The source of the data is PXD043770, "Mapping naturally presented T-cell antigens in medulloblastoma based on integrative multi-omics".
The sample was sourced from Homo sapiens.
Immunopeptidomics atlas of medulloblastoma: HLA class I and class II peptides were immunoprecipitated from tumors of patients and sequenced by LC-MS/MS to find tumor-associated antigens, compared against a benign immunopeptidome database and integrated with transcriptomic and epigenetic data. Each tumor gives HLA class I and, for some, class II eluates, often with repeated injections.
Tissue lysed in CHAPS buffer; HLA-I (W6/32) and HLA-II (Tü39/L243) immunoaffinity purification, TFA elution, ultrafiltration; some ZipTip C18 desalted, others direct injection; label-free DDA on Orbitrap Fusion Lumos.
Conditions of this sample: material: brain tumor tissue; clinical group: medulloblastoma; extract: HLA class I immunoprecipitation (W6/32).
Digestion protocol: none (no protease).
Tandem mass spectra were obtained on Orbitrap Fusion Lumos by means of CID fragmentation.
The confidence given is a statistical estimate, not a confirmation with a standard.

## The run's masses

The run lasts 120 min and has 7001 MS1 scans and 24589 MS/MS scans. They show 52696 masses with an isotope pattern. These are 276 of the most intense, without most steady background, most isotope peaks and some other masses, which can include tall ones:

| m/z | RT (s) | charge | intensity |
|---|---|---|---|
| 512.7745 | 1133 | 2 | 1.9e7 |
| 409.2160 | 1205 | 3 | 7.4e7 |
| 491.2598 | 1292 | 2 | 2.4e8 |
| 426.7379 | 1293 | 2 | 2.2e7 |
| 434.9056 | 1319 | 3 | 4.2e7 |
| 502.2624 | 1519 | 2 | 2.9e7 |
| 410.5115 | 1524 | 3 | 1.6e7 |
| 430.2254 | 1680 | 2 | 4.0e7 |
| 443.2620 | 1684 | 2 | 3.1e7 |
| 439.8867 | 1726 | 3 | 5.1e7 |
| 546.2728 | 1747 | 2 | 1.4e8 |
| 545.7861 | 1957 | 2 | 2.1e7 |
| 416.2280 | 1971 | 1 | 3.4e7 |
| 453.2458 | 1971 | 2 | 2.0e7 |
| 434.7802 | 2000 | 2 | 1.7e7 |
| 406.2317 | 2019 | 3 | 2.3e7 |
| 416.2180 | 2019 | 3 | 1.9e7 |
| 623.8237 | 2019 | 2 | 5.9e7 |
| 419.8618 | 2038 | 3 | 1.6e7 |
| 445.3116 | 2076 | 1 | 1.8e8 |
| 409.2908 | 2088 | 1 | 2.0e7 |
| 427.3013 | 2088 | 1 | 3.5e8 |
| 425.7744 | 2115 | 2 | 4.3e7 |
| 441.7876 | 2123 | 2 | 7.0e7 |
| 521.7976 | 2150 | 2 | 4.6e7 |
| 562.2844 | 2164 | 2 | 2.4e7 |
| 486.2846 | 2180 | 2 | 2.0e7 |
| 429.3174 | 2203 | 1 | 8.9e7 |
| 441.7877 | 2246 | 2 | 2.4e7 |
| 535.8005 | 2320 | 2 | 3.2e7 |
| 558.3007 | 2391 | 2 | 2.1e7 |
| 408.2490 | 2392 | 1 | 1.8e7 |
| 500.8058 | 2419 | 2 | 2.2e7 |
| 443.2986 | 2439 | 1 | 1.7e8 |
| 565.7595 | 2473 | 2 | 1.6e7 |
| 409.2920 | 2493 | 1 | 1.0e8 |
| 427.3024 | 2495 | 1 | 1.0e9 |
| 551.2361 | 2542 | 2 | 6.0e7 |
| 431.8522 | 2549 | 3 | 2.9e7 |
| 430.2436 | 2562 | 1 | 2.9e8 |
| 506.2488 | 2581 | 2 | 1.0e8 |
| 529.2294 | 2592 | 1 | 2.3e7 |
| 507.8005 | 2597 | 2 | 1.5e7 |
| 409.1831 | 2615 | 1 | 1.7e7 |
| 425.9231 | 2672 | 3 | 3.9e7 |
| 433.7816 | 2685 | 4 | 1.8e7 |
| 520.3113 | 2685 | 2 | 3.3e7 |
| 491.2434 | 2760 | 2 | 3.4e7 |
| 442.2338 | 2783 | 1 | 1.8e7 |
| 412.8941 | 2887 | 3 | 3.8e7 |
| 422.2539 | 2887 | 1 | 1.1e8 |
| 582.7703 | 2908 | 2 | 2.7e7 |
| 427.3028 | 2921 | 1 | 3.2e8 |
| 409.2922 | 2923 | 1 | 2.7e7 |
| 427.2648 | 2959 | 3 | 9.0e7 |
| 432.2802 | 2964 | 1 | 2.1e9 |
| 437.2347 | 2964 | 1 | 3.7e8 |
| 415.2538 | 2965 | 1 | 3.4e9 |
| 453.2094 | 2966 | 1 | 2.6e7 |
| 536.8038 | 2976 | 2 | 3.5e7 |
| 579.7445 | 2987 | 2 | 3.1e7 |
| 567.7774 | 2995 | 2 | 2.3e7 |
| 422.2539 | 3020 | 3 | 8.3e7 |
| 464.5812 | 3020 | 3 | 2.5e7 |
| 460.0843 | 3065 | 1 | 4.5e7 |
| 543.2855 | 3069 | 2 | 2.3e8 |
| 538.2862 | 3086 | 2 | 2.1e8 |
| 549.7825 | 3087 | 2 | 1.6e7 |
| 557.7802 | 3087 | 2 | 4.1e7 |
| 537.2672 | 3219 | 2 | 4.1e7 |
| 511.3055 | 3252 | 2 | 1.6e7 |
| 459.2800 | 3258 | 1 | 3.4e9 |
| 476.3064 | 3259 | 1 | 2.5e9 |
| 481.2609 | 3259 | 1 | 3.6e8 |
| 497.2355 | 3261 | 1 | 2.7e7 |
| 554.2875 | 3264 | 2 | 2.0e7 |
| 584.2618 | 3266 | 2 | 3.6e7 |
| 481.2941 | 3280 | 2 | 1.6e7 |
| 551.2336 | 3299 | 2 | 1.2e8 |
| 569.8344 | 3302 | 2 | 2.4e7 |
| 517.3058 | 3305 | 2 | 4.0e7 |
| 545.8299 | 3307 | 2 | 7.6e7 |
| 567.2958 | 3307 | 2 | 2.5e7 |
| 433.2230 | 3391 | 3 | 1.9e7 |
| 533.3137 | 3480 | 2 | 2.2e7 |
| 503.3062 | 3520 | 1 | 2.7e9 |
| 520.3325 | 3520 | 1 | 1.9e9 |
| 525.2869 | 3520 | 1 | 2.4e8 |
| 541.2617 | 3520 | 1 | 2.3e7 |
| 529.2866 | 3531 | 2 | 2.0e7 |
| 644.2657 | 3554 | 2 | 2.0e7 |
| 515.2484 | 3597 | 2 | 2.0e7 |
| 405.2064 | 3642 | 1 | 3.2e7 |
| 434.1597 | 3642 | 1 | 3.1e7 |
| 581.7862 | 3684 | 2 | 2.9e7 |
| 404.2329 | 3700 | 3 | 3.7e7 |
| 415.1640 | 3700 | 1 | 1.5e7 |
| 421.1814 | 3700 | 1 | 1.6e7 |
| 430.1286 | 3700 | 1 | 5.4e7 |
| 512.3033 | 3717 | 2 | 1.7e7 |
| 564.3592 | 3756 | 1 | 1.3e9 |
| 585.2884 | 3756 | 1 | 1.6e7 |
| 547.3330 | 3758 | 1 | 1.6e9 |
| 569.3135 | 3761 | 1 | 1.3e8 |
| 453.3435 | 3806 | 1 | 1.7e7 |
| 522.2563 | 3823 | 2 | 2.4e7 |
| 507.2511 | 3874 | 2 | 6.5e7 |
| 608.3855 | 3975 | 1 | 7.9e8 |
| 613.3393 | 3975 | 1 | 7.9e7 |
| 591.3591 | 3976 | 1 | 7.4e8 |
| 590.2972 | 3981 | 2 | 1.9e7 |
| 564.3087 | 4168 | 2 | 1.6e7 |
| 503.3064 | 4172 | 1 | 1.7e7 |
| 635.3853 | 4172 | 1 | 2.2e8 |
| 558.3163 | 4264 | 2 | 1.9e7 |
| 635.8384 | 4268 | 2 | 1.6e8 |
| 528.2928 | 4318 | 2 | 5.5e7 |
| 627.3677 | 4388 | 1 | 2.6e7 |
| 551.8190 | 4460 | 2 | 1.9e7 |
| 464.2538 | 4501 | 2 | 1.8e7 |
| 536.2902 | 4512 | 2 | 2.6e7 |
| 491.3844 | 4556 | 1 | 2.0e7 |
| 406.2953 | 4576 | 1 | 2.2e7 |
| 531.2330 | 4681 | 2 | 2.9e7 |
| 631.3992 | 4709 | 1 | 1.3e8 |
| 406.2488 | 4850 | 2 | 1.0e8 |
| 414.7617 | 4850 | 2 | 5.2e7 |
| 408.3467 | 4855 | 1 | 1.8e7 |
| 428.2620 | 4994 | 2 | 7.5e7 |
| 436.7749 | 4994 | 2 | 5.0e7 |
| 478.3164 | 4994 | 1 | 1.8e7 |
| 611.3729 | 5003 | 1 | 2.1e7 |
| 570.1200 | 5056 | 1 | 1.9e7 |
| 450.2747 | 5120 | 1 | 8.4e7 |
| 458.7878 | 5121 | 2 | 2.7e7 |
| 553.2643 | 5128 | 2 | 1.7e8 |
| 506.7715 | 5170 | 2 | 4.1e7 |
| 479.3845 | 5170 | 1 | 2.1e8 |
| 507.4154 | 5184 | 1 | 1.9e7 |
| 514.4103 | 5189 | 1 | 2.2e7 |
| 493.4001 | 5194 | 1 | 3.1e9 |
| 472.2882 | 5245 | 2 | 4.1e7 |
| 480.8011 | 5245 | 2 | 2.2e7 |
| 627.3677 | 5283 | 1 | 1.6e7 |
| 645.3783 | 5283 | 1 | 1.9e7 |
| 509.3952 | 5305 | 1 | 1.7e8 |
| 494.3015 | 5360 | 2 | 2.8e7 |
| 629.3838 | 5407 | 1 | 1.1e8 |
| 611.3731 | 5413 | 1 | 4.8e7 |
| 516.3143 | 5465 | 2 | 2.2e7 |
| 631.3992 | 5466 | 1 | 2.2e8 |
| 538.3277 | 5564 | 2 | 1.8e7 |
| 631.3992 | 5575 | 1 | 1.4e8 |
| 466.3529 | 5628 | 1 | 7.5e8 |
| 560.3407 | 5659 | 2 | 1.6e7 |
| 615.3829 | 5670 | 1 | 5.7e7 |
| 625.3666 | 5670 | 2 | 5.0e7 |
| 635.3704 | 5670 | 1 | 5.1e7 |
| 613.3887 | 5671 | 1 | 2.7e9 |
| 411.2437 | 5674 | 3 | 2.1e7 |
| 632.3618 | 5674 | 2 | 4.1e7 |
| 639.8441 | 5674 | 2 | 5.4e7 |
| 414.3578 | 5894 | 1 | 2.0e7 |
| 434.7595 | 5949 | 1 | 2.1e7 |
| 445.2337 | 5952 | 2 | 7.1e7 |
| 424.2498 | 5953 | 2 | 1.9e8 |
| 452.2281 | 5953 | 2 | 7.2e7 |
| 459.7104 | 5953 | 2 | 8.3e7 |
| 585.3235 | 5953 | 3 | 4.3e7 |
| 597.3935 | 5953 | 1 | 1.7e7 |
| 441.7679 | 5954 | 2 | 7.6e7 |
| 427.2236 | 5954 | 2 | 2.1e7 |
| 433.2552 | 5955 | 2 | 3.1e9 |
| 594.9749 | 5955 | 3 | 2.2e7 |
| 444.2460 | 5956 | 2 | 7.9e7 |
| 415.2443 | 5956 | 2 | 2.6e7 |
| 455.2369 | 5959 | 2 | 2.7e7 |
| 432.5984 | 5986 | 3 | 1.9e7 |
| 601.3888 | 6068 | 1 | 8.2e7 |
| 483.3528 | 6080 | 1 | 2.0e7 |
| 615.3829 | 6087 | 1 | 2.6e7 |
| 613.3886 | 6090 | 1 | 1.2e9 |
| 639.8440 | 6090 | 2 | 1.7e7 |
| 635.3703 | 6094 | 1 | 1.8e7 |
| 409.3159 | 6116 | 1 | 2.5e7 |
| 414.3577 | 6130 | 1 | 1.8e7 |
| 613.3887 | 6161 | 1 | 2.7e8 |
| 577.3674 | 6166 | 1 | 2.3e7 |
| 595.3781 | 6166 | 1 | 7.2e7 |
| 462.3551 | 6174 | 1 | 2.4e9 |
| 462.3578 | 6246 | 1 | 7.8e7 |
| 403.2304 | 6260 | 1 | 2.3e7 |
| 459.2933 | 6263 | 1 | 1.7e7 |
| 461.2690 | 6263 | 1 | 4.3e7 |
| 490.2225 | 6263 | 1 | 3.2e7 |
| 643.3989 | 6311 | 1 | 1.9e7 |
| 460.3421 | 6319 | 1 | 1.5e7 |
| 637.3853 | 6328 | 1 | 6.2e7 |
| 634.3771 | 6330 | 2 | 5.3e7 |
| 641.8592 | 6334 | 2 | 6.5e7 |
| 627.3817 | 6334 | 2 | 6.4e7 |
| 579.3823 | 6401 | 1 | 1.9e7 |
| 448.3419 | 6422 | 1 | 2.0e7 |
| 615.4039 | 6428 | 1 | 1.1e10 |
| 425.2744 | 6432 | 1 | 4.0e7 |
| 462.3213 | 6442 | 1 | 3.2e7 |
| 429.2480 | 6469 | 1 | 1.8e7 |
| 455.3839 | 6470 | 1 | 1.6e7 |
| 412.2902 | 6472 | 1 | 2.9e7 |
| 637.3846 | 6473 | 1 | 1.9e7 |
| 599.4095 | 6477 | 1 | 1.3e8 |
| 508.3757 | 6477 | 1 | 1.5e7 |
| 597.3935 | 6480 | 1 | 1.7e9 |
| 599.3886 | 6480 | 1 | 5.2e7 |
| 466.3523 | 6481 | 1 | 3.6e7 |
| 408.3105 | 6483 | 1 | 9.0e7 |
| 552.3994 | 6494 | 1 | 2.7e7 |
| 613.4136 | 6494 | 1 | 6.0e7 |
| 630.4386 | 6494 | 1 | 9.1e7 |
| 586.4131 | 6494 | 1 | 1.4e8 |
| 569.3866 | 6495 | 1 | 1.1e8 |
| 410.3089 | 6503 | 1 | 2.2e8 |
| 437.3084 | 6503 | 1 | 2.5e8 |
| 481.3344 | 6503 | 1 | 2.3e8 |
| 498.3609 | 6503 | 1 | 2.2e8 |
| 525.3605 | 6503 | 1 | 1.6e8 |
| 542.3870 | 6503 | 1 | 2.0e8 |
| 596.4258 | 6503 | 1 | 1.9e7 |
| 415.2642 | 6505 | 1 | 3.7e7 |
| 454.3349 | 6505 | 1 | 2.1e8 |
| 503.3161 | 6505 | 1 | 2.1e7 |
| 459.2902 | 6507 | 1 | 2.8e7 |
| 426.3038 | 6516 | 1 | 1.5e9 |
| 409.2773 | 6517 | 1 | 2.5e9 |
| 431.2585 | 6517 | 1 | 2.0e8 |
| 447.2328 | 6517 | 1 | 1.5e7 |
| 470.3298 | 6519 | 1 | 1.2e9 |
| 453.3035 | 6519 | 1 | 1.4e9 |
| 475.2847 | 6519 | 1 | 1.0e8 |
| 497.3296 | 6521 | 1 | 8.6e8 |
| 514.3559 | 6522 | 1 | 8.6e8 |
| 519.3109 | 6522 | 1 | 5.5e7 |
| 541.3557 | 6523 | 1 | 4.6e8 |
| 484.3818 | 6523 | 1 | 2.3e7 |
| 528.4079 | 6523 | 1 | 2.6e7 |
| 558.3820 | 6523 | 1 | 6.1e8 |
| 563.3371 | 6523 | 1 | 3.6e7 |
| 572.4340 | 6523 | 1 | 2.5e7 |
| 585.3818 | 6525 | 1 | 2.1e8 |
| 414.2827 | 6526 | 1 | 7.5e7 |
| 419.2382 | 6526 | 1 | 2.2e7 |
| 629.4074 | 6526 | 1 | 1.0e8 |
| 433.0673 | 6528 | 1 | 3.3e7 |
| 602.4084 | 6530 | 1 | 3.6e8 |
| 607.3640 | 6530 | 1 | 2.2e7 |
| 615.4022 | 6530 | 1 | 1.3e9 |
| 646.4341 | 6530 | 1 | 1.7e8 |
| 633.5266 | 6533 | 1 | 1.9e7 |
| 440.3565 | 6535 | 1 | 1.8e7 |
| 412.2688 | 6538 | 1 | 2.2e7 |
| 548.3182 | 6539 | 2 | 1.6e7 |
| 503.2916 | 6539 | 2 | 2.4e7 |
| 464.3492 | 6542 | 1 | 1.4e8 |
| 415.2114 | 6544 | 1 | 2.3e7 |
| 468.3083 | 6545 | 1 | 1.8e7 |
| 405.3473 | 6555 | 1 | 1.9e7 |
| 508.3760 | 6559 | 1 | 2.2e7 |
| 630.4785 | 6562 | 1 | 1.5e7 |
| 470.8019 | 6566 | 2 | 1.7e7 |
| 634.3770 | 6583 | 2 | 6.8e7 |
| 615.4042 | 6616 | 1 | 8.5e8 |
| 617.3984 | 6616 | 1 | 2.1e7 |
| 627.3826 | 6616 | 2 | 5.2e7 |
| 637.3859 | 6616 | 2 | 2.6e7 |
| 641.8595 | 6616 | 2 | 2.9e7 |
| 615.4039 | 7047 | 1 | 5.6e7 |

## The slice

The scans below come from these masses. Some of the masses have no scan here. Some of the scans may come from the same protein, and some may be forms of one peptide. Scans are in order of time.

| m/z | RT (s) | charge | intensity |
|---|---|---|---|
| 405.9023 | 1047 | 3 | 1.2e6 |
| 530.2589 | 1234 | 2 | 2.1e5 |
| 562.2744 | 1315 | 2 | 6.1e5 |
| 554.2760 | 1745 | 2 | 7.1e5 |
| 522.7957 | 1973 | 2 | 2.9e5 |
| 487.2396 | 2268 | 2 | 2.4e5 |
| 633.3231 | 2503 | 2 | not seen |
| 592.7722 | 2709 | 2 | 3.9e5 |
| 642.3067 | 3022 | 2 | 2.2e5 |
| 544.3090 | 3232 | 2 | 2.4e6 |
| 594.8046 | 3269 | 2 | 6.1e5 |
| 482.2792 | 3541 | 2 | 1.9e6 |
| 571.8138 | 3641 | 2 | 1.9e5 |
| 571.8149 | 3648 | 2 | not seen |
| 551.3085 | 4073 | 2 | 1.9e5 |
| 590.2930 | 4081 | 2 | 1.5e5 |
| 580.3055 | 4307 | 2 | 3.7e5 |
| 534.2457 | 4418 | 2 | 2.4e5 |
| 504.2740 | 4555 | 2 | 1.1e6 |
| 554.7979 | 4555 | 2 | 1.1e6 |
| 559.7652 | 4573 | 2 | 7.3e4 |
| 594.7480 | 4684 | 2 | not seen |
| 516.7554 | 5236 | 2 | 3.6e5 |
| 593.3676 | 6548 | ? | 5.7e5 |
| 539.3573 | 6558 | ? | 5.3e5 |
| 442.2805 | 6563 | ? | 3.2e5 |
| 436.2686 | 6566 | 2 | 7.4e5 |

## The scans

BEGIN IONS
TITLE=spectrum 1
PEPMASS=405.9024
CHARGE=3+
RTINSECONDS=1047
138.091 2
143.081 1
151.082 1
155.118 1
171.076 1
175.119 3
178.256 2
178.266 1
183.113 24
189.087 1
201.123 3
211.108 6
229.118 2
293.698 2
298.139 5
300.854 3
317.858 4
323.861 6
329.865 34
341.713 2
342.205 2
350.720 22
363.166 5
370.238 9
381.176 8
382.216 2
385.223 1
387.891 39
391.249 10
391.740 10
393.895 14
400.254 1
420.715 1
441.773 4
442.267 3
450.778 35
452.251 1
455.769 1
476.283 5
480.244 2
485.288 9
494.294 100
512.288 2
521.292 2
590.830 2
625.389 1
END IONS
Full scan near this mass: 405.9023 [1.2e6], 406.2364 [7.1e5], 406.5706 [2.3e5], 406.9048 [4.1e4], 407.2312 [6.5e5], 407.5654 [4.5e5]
Peptide candidates:
1) EVSTVNVRRR	99%
Fragment matches: 494.294 is y8++, 450.778 is y7++, 329.865 is y8+++, 350.720 is y5++, 391.740 is y6-NH3++, 485.288 is y8-H2O++, 211.108 is b2-H2O, 298.139 is b3-H2O, 441.773 is y7-H2O++, 175.119 is y1, 300.854 is y7+++, 442.267 is y7-NH3++, 201.123 is a2, 293.698 is y4++, 512.288 is b9-H2O++, 342.205 is y5-NH3++, 229.118 is b2, 521.292 is b9++, 171.076 is int. ST-H2O, 400.254 is y6++, 189.087 is int. ST

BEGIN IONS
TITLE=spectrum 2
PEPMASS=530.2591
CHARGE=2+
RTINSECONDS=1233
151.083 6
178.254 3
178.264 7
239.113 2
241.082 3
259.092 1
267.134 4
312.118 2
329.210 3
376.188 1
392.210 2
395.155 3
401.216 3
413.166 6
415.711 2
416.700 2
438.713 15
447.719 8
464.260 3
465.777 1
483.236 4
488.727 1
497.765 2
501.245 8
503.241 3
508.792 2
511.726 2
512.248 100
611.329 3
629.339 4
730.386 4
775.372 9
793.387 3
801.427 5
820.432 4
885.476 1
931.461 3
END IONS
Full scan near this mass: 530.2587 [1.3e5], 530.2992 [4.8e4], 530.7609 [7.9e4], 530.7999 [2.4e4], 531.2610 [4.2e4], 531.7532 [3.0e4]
Peptide candidates:
1) EEATKPHTF	99%
Fragment matches: 438.713 is b8-H2O++, 775.372 is b7-H2O, 501.245 is y4, 447.719 is b8++, 413.166 is b4-H2O, 801.427 is y7, 267.134 is y2, 483.236 is y4-H2O, 629.339 is y5, 730.386 is y6, 611.329 is y5-H2O, 793.387 is b7, 401.216 is y7++, 464.260 is int. TKPH, 241.082 is b2-H2O, 392.210 is y7-H2O++, 312.118 is b3-H2O, 259.092 is b2

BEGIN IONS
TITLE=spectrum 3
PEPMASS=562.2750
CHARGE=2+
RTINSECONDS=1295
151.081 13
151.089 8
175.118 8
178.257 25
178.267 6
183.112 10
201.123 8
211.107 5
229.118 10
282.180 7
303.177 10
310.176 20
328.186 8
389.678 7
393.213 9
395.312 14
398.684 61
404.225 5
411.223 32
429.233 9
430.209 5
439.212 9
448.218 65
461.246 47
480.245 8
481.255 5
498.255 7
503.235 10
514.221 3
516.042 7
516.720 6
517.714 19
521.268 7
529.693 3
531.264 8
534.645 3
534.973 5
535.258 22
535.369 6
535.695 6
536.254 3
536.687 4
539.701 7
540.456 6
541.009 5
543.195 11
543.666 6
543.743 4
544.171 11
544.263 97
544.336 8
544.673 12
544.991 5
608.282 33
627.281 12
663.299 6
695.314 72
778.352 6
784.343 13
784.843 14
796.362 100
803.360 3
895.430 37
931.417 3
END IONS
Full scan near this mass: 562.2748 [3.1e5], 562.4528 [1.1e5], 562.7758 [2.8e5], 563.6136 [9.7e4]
Peptide candidates:
1) EVVTSM[+15.9949]GTQR	99%
Fragment matches: 796.362 is y7, 695.314 is y6, 448.218 is y8++, 398.684 is y7++, 461.246 is y4, 895.430 is y8, 608.282 is y5, 411.223 is b4-H2O, 310.176 is b3-H2O, 303.177 is y2, 229.118 is b2, 429.233 is b4, 439.212 is y8-H2O++, 201.123 is a2, 175.118 is y1, 328.186 is b3, 498.255 is b5-H2O, 389.678 is y7-H2O++, 778.352 is y7-H2O, 663.299 is b6, 211.107 is b2-H2O, 404.225 is y3, 803.360 is b8-H2O, 931.417 is b9-H2O

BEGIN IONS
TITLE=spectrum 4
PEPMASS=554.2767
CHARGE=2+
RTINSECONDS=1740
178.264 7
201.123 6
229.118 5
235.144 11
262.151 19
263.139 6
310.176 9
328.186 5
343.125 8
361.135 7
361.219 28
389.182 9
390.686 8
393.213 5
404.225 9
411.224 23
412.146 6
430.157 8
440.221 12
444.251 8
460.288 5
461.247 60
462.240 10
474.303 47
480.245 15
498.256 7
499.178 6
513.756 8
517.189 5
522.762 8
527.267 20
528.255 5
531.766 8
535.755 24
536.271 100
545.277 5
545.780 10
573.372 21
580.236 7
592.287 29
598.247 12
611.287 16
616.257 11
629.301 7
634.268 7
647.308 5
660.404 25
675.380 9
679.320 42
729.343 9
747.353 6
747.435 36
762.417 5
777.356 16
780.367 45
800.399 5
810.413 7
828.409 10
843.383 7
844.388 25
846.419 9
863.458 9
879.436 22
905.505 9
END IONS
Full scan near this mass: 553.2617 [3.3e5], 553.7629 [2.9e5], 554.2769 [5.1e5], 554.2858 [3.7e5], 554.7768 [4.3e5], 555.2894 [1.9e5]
Compared with scan 3, this peptide measures about 16.00 Da lighter. Recurring here: that scan's b2, b3, y3 and y4. Moved by the same mass, divided by the ion's charge: scan 3's b6 to 647.308, y5 to 592.287, y6 to 679.320, y7 to 780.367, y7++ to 390.686.
Peptide candidates:
1) EVVTSMGTQR	99%
Fragment matches: 461.247 is y4, 780.367 is y7, 679.320 is y6, 592.287 is y5, 411.224 is b4-H2O, 879.436 is y8, 440.221 is y8++, 310.176 is b3-H2O, 404.225 is y3, 390.686 is y7++, 498.256 is b5-H2O, 629.301 is b6-H2O, 201.123 is a2, 647.308 is b6, 229.118 is b2, 328.186 is b3

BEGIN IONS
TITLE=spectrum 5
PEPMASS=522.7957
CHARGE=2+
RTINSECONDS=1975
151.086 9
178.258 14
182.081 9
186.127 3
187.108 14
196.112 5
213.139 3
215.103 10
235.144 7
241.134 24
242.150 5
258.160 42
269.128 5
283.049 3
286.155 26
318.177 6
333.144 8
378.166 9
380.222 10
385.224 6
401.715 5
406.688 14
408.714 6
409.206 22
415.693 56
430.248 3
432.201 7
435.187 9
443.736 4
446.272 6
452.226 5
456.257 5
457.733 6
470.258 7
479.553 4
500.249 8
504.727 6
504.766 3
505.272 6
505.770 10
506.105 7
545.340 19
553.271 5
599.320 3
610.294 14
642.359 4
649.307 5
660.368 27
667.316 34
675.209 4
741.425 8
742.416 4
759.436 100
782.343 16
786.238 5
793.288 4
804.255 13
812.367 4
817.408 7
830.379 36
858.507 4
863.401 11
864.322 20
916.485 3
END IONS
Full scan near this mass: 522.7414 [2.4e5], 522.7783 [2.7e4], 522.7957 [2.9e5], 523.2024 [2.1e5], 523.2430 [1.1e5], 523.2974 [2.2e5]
Peptide candidates:
1) WVVDVKNGK	99%
Fragment matches: 759.436 is y7, 258.160 is a2, 660.368 is y6, 286.155 is b2, 545.340 is y5, 187.108 is y2-NH3, 380.222 is y7++, 741.425 is y7-H2O, 500.249 is b4, 446.272 is y4, 318.177 is y3, 385.224 is b3, 742.416 is y7-NH3, 858.507 is y8, 642.359 is y6-H2O, 599.320 is b5
Looks chimeric with: DVYGGTNRY, charge 2, m/z 522.74; its peaks: 182.081 is y1, 215.103 is b2, 378.166 is b3, 435.187 is b4, 452.226 is y3, 553.271 is y4, 610.294 is y5, 667.316 is y6, 830.379 is y7, 863.401 is b8

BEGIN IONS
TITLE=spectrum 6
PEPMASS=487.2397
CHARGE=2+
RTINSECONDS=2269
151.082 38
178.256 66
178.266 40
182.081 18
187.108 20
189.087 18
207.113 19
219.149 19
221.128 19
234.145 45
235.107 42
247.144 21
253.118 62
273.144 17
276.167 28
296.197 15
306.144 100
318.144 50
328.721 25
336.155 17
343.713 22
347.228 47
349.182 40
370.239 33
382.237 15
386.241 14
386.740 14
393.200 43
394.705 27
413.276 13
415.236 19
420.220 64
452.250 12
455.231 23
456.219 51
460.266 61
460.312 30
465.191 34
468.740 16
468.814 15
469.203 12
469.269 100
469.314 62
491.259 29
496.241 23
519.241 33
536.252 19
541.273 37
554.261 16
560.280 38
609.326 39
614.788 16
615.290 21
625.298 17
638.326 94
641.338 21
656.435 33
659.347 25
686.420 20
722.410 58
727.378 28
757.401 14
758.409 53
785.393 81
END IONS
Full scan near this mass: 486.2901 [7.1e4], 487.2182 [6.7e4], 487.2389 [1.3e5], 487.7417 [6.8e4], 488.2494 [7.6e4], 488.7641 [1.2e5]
Peptide candidates:
1) TSFFAASSR	99%
Fragment matches: 638.326 is y6, 785.393 is y7, 420.220 is y4, 318.144 is b3-H2O, 393.200 is y7++, 349.182 is y3, 491.259 is y5, 536.252 is b5-H2O, 189.087 is b2, 336.155 is b3, 625.298 is b6, 554.261 is b5

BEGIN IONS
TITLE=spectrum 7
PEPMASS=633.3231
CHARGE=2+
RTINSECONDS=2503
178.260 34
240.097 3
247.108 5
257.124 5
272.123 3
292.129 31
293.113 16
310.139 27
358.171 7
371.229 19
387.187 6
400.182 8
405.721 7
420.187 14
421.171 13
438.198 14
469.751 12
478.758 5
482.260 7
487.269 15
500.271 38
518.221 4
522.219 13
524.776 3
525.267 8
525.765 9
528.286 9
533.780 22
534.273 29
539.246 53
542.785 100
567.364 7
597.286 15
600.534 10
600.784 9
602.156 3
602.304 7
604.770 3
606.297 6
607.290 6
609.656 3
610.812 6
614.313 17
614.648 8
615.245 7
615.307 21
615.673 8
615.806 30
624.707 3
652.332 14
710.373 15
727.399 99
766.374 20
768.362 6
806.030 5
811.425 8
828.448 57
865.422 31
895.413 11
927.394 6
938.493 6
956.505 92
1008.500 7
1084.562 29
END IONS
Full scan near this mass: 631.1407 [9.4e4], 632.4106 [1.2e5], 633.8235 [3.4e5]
Peptide candidates:
1) KEIENLTQQY	99%
Fragment matches: 542.785 is b9++, 727.399 is b6, 956.505 is b8, 828.448 is b7, 539.246 is y4, 500.271 is b4, 292.129 is y2-H2O, 1084.562 is b9, 534.273 is b9-NH3++, 310.139 is y2, 533.780 is b9-H2O++, 766.374 is y6, 371.229 is b3, 614.313 is b5, 293.113 is y2-NH3, 597.286 is b5-NH3, 710.373 is b6-NH3, 652.332 is y5, 438.198 is y3, 420.187 is y3-H2O, 421.171 is y3-NH3, 522.219 is y4-NH3, 469.751 is b8-H2O++, 895.413 is y7, 811.425 is b7-NH3, 405.721 is b7-H2O++, 482.260 is b4-H2O, 358.171 is int. TQQ, 1008.500 is y8, 938.493 is b8-H2O, 257.124 is int. QQ, 478.758 is b8++

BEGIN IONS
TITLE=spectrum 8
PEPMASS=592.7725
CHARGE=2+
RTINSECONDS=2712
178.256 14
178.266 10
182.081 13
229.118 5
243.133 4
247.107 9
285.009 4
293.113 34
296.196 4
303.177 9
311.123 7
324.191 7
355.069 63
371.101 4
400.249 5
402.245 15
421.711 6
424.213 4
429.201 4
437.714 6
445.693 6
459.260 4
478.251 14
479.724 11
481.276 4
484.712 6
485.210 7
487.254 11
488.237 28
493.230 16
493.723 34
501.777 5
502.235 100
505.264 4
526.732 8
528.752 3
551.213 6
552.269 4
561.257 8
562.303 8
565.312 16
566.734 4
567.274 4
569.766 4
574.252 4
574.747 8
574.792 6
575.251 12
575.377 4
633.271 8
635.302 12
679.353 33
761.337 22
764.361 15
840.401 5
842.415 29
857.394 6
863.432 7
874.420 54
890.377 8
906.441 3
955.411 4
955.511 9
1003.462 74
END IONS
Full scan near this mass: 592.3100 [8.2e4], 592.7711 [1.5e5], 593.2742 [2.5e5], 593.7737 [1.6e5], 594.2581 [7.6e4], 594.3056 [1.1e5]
Peptide candidates:
1) FYHGQQLEY	99%
Fragment matches: 502.235 is b8++, 1003.462 is b8, 874.420 is b7, 493.723 is b8-NH3++, 293.113 is y2-H2O, 761.337 is b6, 493.230 is b8-H2O++, 182.081 is y1, 633.271 is b5, 311.123 is y2, 437.714 is b7++, 857.394 is b7-NH3, 552.269 is y4, 429.201 is b7-NH3++, 243.133 is int. LE

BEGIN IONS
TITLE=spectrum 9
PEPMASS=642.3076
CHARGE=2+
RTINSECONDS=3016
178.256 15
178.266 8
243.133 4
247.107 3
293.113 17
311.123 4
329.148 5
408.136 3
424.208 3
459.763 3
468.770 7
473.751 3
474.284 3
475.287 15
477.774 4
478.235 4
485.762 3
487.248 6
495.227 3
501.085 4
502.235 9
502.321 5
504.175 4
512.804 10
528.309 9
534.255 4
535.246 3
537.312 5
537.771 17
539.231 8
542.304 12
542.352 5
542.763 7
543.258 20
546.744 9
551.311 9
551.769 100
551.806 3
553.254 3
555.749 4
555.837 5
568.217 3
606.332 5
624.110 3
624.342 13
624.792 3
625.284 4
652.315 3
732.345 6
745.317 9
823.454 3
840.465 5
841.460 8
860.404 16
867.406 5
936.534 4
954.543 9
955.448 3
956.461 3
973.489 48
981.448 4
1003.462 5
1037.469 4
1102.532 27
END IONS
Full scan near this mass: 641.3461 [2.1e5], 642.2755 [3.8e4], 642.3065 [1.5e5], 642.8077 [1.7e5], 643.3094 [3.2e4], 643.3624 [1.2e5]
Compared with scan 8, the neutral mass is about 99.07 Da heavier. Shared peaks include that scan's y2. Shifted by that mass, divided by the ion's charge: scan 8's b5 to 732.345 (b6 here), b6 to 860.404 (b7 here), b7 to 973.489 (b8 here), b7++ to 487.248 (b8++ here), b8 to 1102.532 (b9 here).
Peptide candidates:
1) VFYHGQQLEY	99%
Fragment matches: 551.769 is b9++, 973.489 is b8, 1102.532 is b9, 543.258 is b9-NH3++, 293.113 is y2-H2O, 860.404 is b7, 542.763 is b9-H2O++, 732.345 is b6, 487.248 is b8++, 311.123 is y2, 1037.469 is y8, 534.255 is y4-H2O, 243.133 is int. LE, 424.208 is y3, 956.461 is b8-NH3

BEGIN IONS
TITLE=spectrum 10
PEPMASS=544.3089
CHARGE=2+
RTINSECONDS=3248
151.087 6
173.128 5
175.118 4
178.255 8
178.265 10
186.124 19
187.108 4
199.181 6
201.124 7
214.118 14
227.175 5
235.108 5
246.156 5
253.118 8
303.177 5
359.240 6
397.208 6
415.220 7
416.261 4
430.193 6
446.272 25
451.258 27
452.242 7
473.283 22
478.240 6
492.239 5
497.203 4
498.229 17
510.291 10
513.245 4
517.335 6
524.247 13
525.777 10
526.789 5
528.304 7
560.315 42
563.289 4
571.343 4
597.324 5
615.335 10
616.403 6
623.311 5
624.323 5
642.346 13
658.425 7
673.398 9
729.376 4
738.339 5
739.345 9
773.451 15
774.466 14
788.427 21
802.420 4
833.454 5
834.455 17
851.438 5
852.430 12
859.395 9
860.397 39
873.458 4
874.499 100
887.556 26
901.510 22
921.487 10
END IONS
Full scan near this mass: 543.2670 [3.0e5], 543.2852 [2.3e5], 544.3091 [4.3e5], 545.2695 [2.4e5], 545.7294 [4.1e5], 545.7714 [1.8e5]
Peptide candidates:
1) SVIDISGLQR	99%
Fragment matches: 560.315 is y5, 451.258 is y8++, 473.283 is y4, 901.510 is y8, 788.427 is y7, 615.335 is b6, 510.291 is b5-H2O, 673.398 is y6, 528.304 is b5, 415.220 is b4, 397.208 is b4-H2O, 303.177 is y2, 597.324 is b6-H2O, 416.261 is y3, 187.108 is b2, 175.118 is y1
Looks chimeric with: NVTDIVSIAR, charge 2, m/z 544.31; its peaks: 214.118 is b2, 246.156 is y2, 359.240 is y3, 430.193 is b4, 446.272 is y4, 642.346 is b6, 658.425 is y6, 729.376 is b7, 773.451 is y7, 874.499 is y8

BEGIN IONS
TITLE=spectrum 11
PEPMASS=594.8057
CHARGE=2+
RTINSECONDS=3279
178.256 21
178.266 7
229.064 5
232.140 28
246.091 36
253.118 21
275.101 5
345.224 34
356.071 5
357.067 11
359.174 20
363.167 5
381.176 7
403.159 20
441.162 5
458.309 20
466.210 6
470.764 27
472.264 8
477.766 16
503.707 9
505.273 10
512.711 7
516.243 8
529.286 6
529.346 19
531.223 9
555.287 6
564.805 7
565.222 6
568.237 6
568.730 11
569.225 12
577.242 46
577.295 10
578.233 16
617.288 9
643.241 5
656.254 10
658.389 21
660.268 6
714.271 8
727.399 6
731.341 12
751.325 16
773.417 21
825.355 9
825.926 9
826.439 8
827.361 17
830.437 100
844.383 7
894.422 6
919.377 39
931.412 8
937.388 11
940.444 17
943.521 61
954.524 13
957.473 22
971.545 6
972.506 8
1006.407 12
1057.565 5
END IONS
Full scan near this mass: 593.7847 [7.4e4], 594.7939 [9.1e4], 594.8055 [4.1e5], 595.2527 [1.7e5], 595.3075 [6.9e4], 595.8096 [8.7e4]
Peptide candidates:
1) MNIGDEALIGR	99%
Fragment matches: 830.437 is y8, 943.521 is y9, 246.091 is b2, 345.224 is y3, 232.140 is y2, 957.473 is b9, 658.389 is y6, 773.417 is y7, 458.309 is y4, 359.174 is b3, 529.346 is y5, 827.361 is b8-NH3, 940.444 is b9-NH3, 531.223 is b5, 472.264 is y9++, 714.271 is b7-NH3, 844.383 is b8, 660.268 is b6, 529.286 is y10++, 229.064 is b2-NH3, 1057.565 is y10, 643.241 is b6-NH3

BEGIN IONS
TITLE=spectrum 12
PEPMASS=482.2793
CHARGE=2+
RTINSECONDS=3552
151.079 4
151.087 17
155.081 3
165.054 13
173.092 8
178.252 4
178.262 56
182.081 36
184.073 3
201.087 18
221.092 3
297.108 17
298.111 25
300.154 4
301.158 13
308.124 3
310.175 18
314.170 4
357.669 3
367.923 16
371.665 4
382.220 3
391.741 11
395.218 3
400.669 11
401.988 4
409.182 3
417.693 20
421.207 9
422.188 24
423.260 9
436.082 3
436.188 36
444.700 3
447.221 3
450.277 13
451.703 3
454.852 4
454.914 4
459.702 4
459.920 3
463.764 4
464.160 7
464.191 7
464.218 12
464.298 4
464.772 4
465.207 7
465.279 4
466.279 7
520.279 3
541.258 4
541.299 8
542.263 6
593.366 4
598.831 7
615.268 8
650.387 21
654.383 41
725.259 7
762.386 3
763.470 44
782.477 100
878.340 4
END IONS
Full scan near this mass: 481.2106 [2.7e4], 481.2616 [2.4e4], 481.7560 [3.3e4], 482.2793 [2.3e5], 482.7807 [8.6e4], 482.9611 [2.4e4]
Peptide candidates:
1) AELGGLLKY	70%
2) AELNILKY	30%
Different peptides fit this precursor.
Fragment matches (first sequence): 782.477 is b8, 763.470 is y7, 654.383 is b7, 182.081 is y1, 650.387 is y6, 310.175 is y2, 201.087 is b2, 391.741 is b8++, 423.260 is y3, 541.299 is b6, 173.092 is a2, 314.170 is b3, 300.154 is int. ELG, 593.366 is y5

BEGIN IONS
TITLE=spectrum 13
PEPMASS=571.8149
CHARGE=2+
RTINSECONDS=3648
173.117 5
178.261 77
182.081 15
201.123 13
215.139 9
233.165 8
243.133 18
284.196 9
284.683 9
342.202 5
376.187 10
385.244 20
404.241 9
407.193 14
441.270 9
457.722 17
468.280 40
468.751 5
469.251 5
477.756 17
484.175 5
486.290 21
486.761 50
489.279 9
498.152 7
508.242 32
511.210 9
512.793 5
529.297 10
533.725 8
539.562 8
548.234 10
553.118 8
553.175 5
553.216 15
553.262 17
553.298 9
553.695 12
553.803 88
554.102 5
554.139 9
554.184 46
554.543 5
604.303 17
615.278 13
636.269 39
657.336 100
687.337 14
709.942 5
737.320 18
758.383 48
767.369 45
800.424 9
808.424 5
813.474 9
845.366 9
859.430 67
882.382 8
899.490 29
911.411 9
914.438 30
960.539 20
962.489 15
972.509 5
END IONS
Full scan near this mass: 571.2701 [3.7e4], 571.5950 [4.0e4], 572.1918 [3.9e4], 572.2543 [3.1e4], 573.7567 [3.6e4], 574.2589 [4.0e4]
Peptide candidates:
1) GLLTTPQLHY	99%
Fragment matches: 657.336 is y5, 859.430 is y7, 486.761 is y8++, 758.383 is y6, 468.280 is b5-H2O, 486.290 is b5, 385.244 is b4, 477.756 is y8-H2O++, 182.081 is y1, 284.196 is b3, 972.509 is y8

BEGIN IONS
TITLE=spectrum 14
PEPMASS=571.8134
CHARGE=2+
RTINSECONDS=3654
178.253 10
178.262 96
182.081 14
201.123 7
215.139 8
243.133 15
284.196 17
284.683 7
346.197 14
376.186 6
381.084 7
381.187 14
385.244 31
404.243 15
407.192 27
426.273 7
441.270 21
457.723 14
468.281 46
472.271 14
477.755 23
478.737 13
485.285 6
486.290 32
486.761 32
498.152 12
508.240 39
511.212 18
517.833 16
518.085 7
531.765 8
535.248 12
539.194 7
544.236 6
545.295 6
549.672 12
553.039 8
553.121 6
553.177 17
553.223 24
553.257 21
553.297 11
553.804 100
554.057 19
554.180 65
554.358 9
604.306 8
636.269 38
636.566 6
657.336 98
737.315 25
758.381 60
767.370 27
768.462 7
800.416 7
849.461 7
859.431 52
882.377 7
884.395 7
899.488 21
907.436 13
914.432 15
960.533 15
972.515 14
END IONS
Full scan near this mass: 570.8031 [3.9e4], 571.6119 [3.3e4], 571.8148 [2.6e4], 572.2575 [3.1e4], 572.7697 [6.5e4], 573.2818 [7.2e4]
The same precursor as scan 13 and at about the same time. The peaks in common include scan 13's b4, b5, y1, y5, y6, y7, y8 and y8++.
Peptide candidates:
1) GLLTTPQLHY	99%
Fragment matches: 657.336 is y5, 758.381 is y6, 859.431 is y7, 468.281 is b5-H2O, 486.761 is y8++, 486.290 is b5, 385.244 is b4, 477.755 is y8-H2O++, 284.196 is b3, 472.271 is b9-H2O++, 182.081 is y1, 972.515 is y8

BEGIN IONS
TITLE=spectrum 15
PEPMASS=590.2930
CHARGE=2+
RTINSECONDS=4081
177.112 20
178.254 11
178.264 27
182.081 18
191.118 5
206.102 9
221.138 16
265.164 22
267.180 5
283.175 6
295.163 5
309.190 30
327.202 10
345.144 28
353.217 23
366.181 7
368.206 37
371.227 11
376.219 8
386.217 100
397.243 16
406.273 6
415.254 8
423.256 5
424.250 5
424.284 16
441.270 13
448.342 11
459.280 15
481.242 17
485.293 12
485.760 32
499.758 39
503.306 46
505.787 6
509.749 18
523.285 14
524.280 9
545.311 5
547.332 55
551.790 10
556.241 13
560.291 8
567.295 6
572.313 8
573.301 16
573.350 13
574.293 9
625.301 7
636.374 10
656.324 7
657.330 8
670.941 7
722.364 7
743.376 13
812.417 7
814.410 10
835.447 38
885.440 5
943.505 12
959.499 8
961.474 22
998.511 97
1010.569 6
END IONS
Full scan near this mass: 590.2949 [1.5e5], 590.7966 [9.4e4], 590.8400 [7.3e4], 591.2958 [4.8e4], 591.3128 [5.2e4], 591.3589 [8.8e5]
Peptide candidates:
1) AFFAERLYY	99%
Fragment matches: 998.511 is b8, 499.758 is b8++, 835.447 is b7, 345.144 is y2, 961.474 is y7, 182.081 is y1, 481.242 is y7++, 743.376 is y5, 814.410 is y6, 366.181 is b3, 722.364 is b6, 191.118 is a2

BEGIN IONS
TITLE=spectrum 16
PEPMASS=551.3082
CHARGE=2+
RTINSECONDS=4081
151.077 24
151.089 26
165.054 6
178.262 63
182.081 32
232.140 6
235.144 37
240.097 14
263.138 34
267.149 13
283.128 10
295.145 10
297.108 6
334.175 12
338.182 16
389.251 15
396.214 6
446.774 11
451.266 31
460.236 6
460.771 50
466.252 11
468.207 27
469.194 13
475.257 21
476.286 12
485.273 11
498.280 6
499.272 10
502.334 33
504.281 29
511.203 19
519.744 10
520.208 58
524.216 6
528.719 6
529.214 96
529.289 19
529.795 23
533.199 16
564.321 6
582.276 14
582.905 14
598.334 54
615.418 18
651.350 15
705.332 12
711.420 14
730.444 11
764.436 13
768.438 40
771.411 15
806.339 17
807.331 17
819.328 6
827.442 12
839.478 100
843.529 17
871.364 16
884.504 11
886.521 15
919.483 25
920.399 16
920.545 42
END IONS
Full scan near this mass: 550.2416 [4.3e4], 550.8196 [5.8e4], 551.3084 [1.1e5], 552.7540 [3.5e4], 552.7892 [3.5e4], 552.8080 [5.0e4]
Peptide candidates:
1) VYAGLFLRY	99%
Fragment matches: 839.478 is y7, 598.334 is y4, 460.771 is b8++, 768.438 is y6, 235.144 is a2, 263.138 is b2, 182.081 is y1, 451.266 is y3, 504.281 is b5, 338.182 is y2, 651.350 is b6, 711.420 is y5, 764.436 is b7, 476.286 is a5, 334.175 is b3

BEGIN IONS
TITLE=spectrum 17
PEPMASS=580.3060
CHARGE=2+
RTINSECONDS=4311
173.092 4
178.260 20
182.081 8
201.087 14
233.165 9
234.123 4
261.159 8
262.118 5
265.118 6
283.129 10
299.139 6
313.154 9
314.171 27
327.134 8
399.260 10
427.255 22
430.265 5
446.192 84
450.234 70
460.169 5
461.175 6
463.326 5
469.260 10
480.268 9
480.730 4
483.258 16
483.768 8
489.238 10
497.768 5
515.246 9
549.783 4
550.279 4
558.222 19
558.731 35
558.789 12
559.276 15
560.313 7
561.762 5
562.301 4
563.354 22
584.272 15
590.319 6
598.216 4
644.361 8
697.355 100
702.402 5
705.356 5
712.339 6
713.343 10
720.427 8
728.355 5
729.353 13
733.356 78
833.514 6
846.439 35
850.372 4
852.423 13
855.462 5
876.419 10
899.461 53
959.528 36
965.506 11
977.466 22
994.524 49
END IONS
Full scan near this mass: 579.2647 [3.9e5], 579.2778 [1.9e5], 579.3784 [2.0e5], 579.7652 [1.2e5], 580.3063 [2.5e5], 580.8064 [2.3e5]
Peptide candidates:
1) AELIYKEFF	99%
Fragment matches: 733.356 is y5, 994.524 is b8, 959.528 is y7, 846.439 is y6, 314.171 is b3, 427.255 is b4, 201.087 is b2, 399.260 is a4, 313.154 is y2, 480.268 is y7++, 590.319 is b5, 497.768 is b8++, 173.092 is a2

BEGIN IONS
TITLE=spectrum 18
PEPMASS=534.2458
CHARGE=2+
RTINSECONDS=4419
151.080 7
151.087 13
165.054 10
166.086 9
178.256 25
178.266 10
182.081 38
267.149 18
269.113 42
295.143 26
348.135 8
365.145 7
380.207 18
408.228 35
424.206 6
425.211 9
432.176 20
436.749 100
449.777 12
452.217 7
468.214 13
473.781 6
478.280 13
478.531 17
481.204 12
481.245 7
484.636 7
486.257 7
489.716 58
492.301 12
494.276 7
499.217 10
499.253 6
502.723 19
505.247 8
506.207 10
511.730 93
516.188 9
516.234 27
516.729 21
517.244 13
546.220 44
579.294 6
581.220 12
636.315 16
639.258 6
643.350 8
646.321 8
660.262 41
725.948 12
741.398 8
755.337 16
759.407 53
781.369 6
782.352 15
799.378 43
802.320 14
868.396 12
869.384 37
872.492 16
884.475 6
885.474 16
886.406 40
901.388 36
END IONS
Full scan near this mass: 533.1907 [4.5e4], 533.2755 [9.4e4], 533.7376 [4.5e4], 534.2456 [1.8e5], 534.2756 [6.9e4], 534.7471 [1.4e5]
Peptide candidates:
1) FFLNGGYSY	99%
Fragment matches: 546.220 is y5, 799.378 is b7, 269.113 is y2, 660.262 is y6, 886.406 is b8, 182.081 is y1, 869.384 is b8-NH3, 408.228 is b3, 295.143 is b2, 432.176 is y3, 267.149 is a2, 755.337 is y7-H2O, 636.315 is b6, 782.352 is b7-NH3, 868.396 is b8-H2O, 505.247 is b4-NH3, 365.145 is int. GGYS, 579.294 is b5, 781.369 is b7-H2O

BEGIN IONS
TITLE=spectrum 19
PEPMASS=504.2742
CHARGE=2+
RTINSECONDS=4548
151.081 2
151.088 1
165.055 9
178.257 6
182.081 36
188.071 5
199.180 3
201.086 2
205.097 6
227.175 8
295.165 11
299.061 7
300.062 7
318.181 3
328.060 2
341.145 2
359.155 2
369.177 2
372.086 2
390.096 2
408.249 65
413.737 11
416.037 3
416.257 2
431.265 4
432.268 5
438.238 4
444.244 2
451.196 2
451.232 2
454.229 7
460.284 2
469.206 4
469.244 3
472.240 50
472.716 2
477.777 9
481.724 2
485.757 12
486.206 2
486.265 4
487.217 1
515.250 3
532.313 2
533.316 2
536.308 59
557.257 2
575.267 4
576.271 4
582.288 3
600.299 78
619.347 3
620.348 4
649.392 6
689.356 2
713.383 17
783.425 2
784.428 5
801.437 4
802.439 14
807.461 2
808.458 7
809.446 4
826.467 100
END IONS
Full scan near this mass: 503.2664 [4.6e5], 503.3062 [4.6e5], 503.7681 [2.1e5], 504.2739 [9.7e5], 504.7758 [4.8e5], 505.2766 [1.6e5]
Peptide candidates:
1) AESALQLLY	99%
Fragment matches: 826.467 is b8, 600.299 is b6, 408.249 is y3, 536.308 is y4, 472.240 is b5, 182.081 is y1, 713.383 is b7, 295.165 is y2, 227.175 is int. LL, 808.458 is b8-H2O, 454.229 is b5-H2O, 649.392 is y5, 809.446 is b8-NH3, 582.288 is b6-H2O, 199.180 is int. LL-CO, 341.145 is b4-H2O, 359.155 is b4, 201.086 is b2, 807.461 is y7, 444.244 is a5

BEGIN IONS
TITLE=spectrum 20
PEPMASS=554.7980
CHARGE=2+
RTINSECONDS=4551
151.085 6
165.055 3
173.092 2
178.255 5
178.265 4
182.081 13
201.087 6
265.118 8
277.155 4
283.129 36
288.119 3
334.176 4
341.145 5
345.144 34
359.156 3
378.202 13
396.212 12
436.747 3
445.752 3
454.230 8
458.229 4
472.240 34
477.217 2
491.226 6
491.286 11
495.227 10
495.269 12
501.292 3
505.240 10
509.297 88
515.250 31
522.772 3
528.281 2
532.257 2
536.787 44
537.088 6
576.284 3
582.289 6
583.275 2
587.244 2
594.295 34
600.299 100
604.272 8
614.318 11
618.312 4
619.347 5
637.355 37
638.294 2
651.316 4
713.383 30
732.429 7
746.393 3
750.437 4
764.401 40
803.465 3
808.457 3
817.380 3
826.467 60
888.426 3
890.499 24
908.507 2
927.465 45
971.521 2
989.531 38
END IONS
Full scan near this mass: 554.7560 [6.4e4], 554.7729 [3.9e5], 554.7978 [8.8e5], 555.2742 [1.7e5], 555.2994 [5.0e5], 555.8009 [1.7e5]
Relative to scan 19, the neutral mass is about 101.05 Da heavier. Shared peaks include scan 19's b2, b4, b5, b6, b7 and b8. Moved by the same mass: that scan's y1 to 283.129 (y2 here), y2 to 396.212 (y3 here), y3 to 509.297 (y4 here), y4 to 637.355 (y5 here), y5 to 750.437 (y6 here).
Peptide candidates:
1) AESALQLLYT	99%
Fragment matches: 600.299 is b6, 509.297 is y4, 826.467 is b8, 989.531 is b9, 637.355 is y5, 283.129 is y2, 472.240 is b5, 713.383 is b7, 890.499 is y8-H2O, 378.202 is y3-H2O, 396.212 is y3, 491.286 is y4-H2O, 454.230 is b5-H2O, 265.118 is y2-H2O, 732.429 is y6-H2O, 582.289 is b6-H2O, 201.087 is b2, 619.347 is y5-H2O, 341.145 is b4-H2O, 750.437 is y6, 277.155 is int. LY, 359.156 is b4, 803.465 is y7-H2O, 808.457 is b8-H2O, 288.119 is b3, 971.521 is b9-H2O, 173.092 is a2, 583.275 is b6-NH3, 908.507 is y8
Looks chimeric with: IFSM[+15.9949]VGLYY, charge 2, m/z 554.77; its peaks: 182.081 is y1, 345.144 is y2, 458.229 is y3, 495.227 is b4, 515.250 is y4, 594.295 is b5, 614.318 is y5, 651.316 is b6, 764.401 is b7, 927.465 is b8

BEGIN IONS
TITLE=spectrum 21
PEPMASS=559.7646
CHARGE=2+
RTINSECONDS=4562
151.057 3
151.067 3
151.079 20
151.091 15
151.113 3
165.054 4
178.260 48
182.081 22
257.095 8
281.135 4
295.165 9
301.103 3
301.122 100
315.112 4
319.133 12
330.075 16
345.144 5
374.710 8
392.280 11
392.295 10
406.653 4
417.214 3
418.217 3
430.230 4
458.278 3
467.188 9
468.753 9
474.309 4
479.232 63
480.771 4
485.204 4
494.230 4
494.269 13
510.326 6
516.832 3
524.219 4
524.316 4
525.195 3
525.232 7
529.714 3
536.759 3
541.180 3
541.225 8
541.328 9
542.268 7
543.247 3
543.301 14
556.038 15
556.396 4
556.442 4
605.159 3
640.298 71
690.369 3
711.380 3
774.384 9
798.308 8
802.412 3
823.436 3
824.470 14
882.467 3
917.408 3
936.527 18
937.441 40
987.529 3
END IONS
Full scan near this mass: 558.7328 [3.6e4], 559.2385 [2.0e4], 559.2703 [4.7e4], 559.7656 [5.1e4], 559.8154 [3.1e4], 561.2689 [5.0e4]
Peptide candidates:
1) ALFM[+15.9949]PPTYY	99%
Fragment matches: 640.298 is y5, 479.232 is b4, 937.441 is b8, 182.081 is y1, 774.384 is b7, 525.232 is y4-H2O, 345.144 is y2, 543.247 is y4

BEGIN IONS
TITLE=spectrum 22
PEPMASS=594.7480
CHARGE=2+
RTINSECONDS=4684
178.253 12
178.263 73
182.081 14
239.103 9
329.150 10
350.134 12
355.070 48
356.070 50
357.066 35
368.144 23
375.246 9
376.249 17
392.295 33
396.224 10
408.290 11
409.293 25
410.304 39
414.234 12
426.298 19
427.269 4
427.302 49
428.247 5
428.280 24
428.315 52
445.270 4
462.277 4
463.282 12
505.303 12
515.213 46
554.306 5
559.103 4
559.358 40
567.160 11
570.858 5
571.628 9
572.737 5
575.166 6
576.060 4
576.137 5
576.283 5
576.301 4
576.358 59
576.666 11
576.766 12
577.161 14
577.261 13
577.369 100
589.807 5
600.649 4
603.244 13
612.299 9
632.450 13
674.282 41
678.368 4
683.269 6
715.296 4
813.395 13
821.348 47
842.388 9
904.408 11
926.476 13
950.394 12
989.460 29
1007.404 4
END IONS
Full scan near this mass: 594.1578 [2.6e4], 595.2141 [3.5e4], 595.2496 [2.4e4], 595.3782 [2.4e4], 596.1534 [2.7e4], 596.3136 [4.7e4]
Peptide candidates:
1) YFYEAFEGY	99%
Fragment matches: 821.348 is b6, 515.213 is y4, 674.282 is b5, 368.144 is y3, 182.081 is y1, 603.244 is b4, 950.394 is b7, 350.134 is y3-H2O, 239.103 is y2, 715.296 is y6, 1007.404 is b8

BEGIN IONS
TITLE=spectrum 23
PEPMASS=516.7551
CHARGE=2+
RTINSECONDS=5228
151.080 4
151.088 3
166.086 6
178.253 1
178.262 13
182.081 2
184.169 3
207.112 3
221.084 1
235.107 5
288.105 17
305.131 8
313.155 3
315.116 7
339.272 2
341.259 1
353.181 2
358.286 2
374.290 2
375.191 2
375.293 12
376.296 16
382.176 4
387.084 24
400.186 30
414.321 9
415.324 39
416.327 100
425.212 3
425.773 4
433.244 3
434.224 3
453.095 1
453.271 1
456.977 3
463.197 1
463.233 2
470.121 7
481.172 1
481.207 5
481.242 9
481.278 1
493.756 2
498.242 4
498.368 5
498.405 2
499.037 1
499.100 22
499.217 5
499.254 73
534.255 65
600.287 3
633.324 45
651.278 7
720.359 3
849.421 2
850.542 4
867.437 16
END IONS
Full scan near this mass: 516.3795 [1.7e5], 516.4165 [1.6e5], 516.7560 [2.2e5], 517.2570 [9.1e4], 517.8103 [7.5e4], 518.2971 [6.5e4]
Peptide candidates:
1) YEAGIVSFF	98%
Fragment matches: 499.254 is y4, 534.255 is b5, 633.324 is b6, 400.186 is y3, 481.242 is y4-H2O, 166.086 is y1, 235.107 is int. SF, 382.176 is y3-H2O, 207.112 is int. SF-CO, 720.359 is b7, 313.155 is y2, 849.421 is b8-H2O

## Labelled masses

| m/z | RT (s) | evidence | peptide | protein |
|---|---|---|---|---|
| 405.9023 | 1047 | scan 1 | EVSTVNVRRR | PDS5B |
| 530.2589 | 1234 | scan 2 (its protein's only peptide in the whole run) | EEATKPHTF | TRPM2 (rests on one peptide) |
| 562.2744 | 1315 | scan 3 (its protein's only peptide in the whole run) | EVVTSM[+15.9949]GTQR | KLHL12 (rests on one peptide) |
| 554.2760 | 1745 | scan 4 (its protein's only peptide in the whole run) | EVVTSMGTQR | KLHL12 (rests on one peptide) |
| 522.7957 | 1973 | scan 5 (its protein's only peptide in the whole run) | WVVDVKNGK | SCP2 (rests on one peptide) |
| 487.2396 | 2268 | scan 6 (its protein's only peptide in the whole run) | TSFFAASSR | GBE1 (rests on one peptide) |
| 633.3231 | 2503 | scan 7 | KEIENLTQQY | MYH11 |
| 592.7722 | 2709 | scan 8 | FYHGQQLEY | ADCY8 |
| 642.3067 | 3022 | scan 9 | VFYHGQQLEY | ADCY8 |
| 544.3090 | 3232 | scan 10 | SVIDISGLQR | PDE2A |
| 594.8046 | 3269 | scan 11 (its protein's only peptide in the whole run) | MNIGDEALIGR | MAGED4 (rests on one peptide) |
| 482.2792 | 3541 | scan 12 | AELGGLLKY (uncertain) | PSMD11, if the peptide is right |
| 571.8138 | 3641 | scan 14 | GLLTTPQLHY | PGM3 |
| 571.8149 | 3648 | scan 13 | GLLTTPQLHY | PGM3 |
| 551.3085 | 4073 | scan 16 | VYAGLFLRY | ADCY8 |
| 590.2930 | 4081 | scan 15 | AFFAERLYY | ANXA7 |
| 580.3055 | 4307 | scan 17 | AELIYKEFF | PDE2A |
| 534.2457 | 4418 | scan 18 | FFLNGGYSY | ADCY8 |
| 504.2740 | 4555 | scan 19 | AESALQLLY | TLN1 |
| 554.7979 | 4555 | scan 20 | AESALQLLYT | TLN1 |
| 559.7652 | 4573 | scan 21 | ALFM[+15.9949]PPTYY | ANXA7 |
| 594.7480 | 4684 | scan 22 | YFYEAFEGY | PSMD11 |
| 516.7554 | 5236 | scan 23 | YEAGIVSFF | TRIM22 (or a close relative) |
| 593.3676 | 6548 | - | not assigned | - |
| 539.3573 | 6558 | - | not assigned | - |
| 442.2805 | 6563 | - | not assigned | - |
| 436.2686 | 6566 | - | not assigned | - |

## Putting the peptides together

- Scans 8, 9, 16 and 18: 4 peptides of Adenylate cyclase type 8 (ADCY8, P40145). These scans cover residues 141-149, 876-884 and 912-921 of its 1251 residues.
- Scans 10 and 17: 2 peptides of cGMP-dependent 3',5'-cyclic phosphodiesterase (PDE2A, O00408). These scans cover residues 56-65 and 823-831 of its 941 residues.
- Scans 15 and 21: 2 peptides of Annexin A7 (ANXA7, P20073). These scans cover residues 253-261 and 419-427 of its 488 residues.
- Scans 19 and 20: 2 peptides of Talin-1 (TLN1, Q9Y490). These scans cover residues 1769-1778 of its 2541 residues.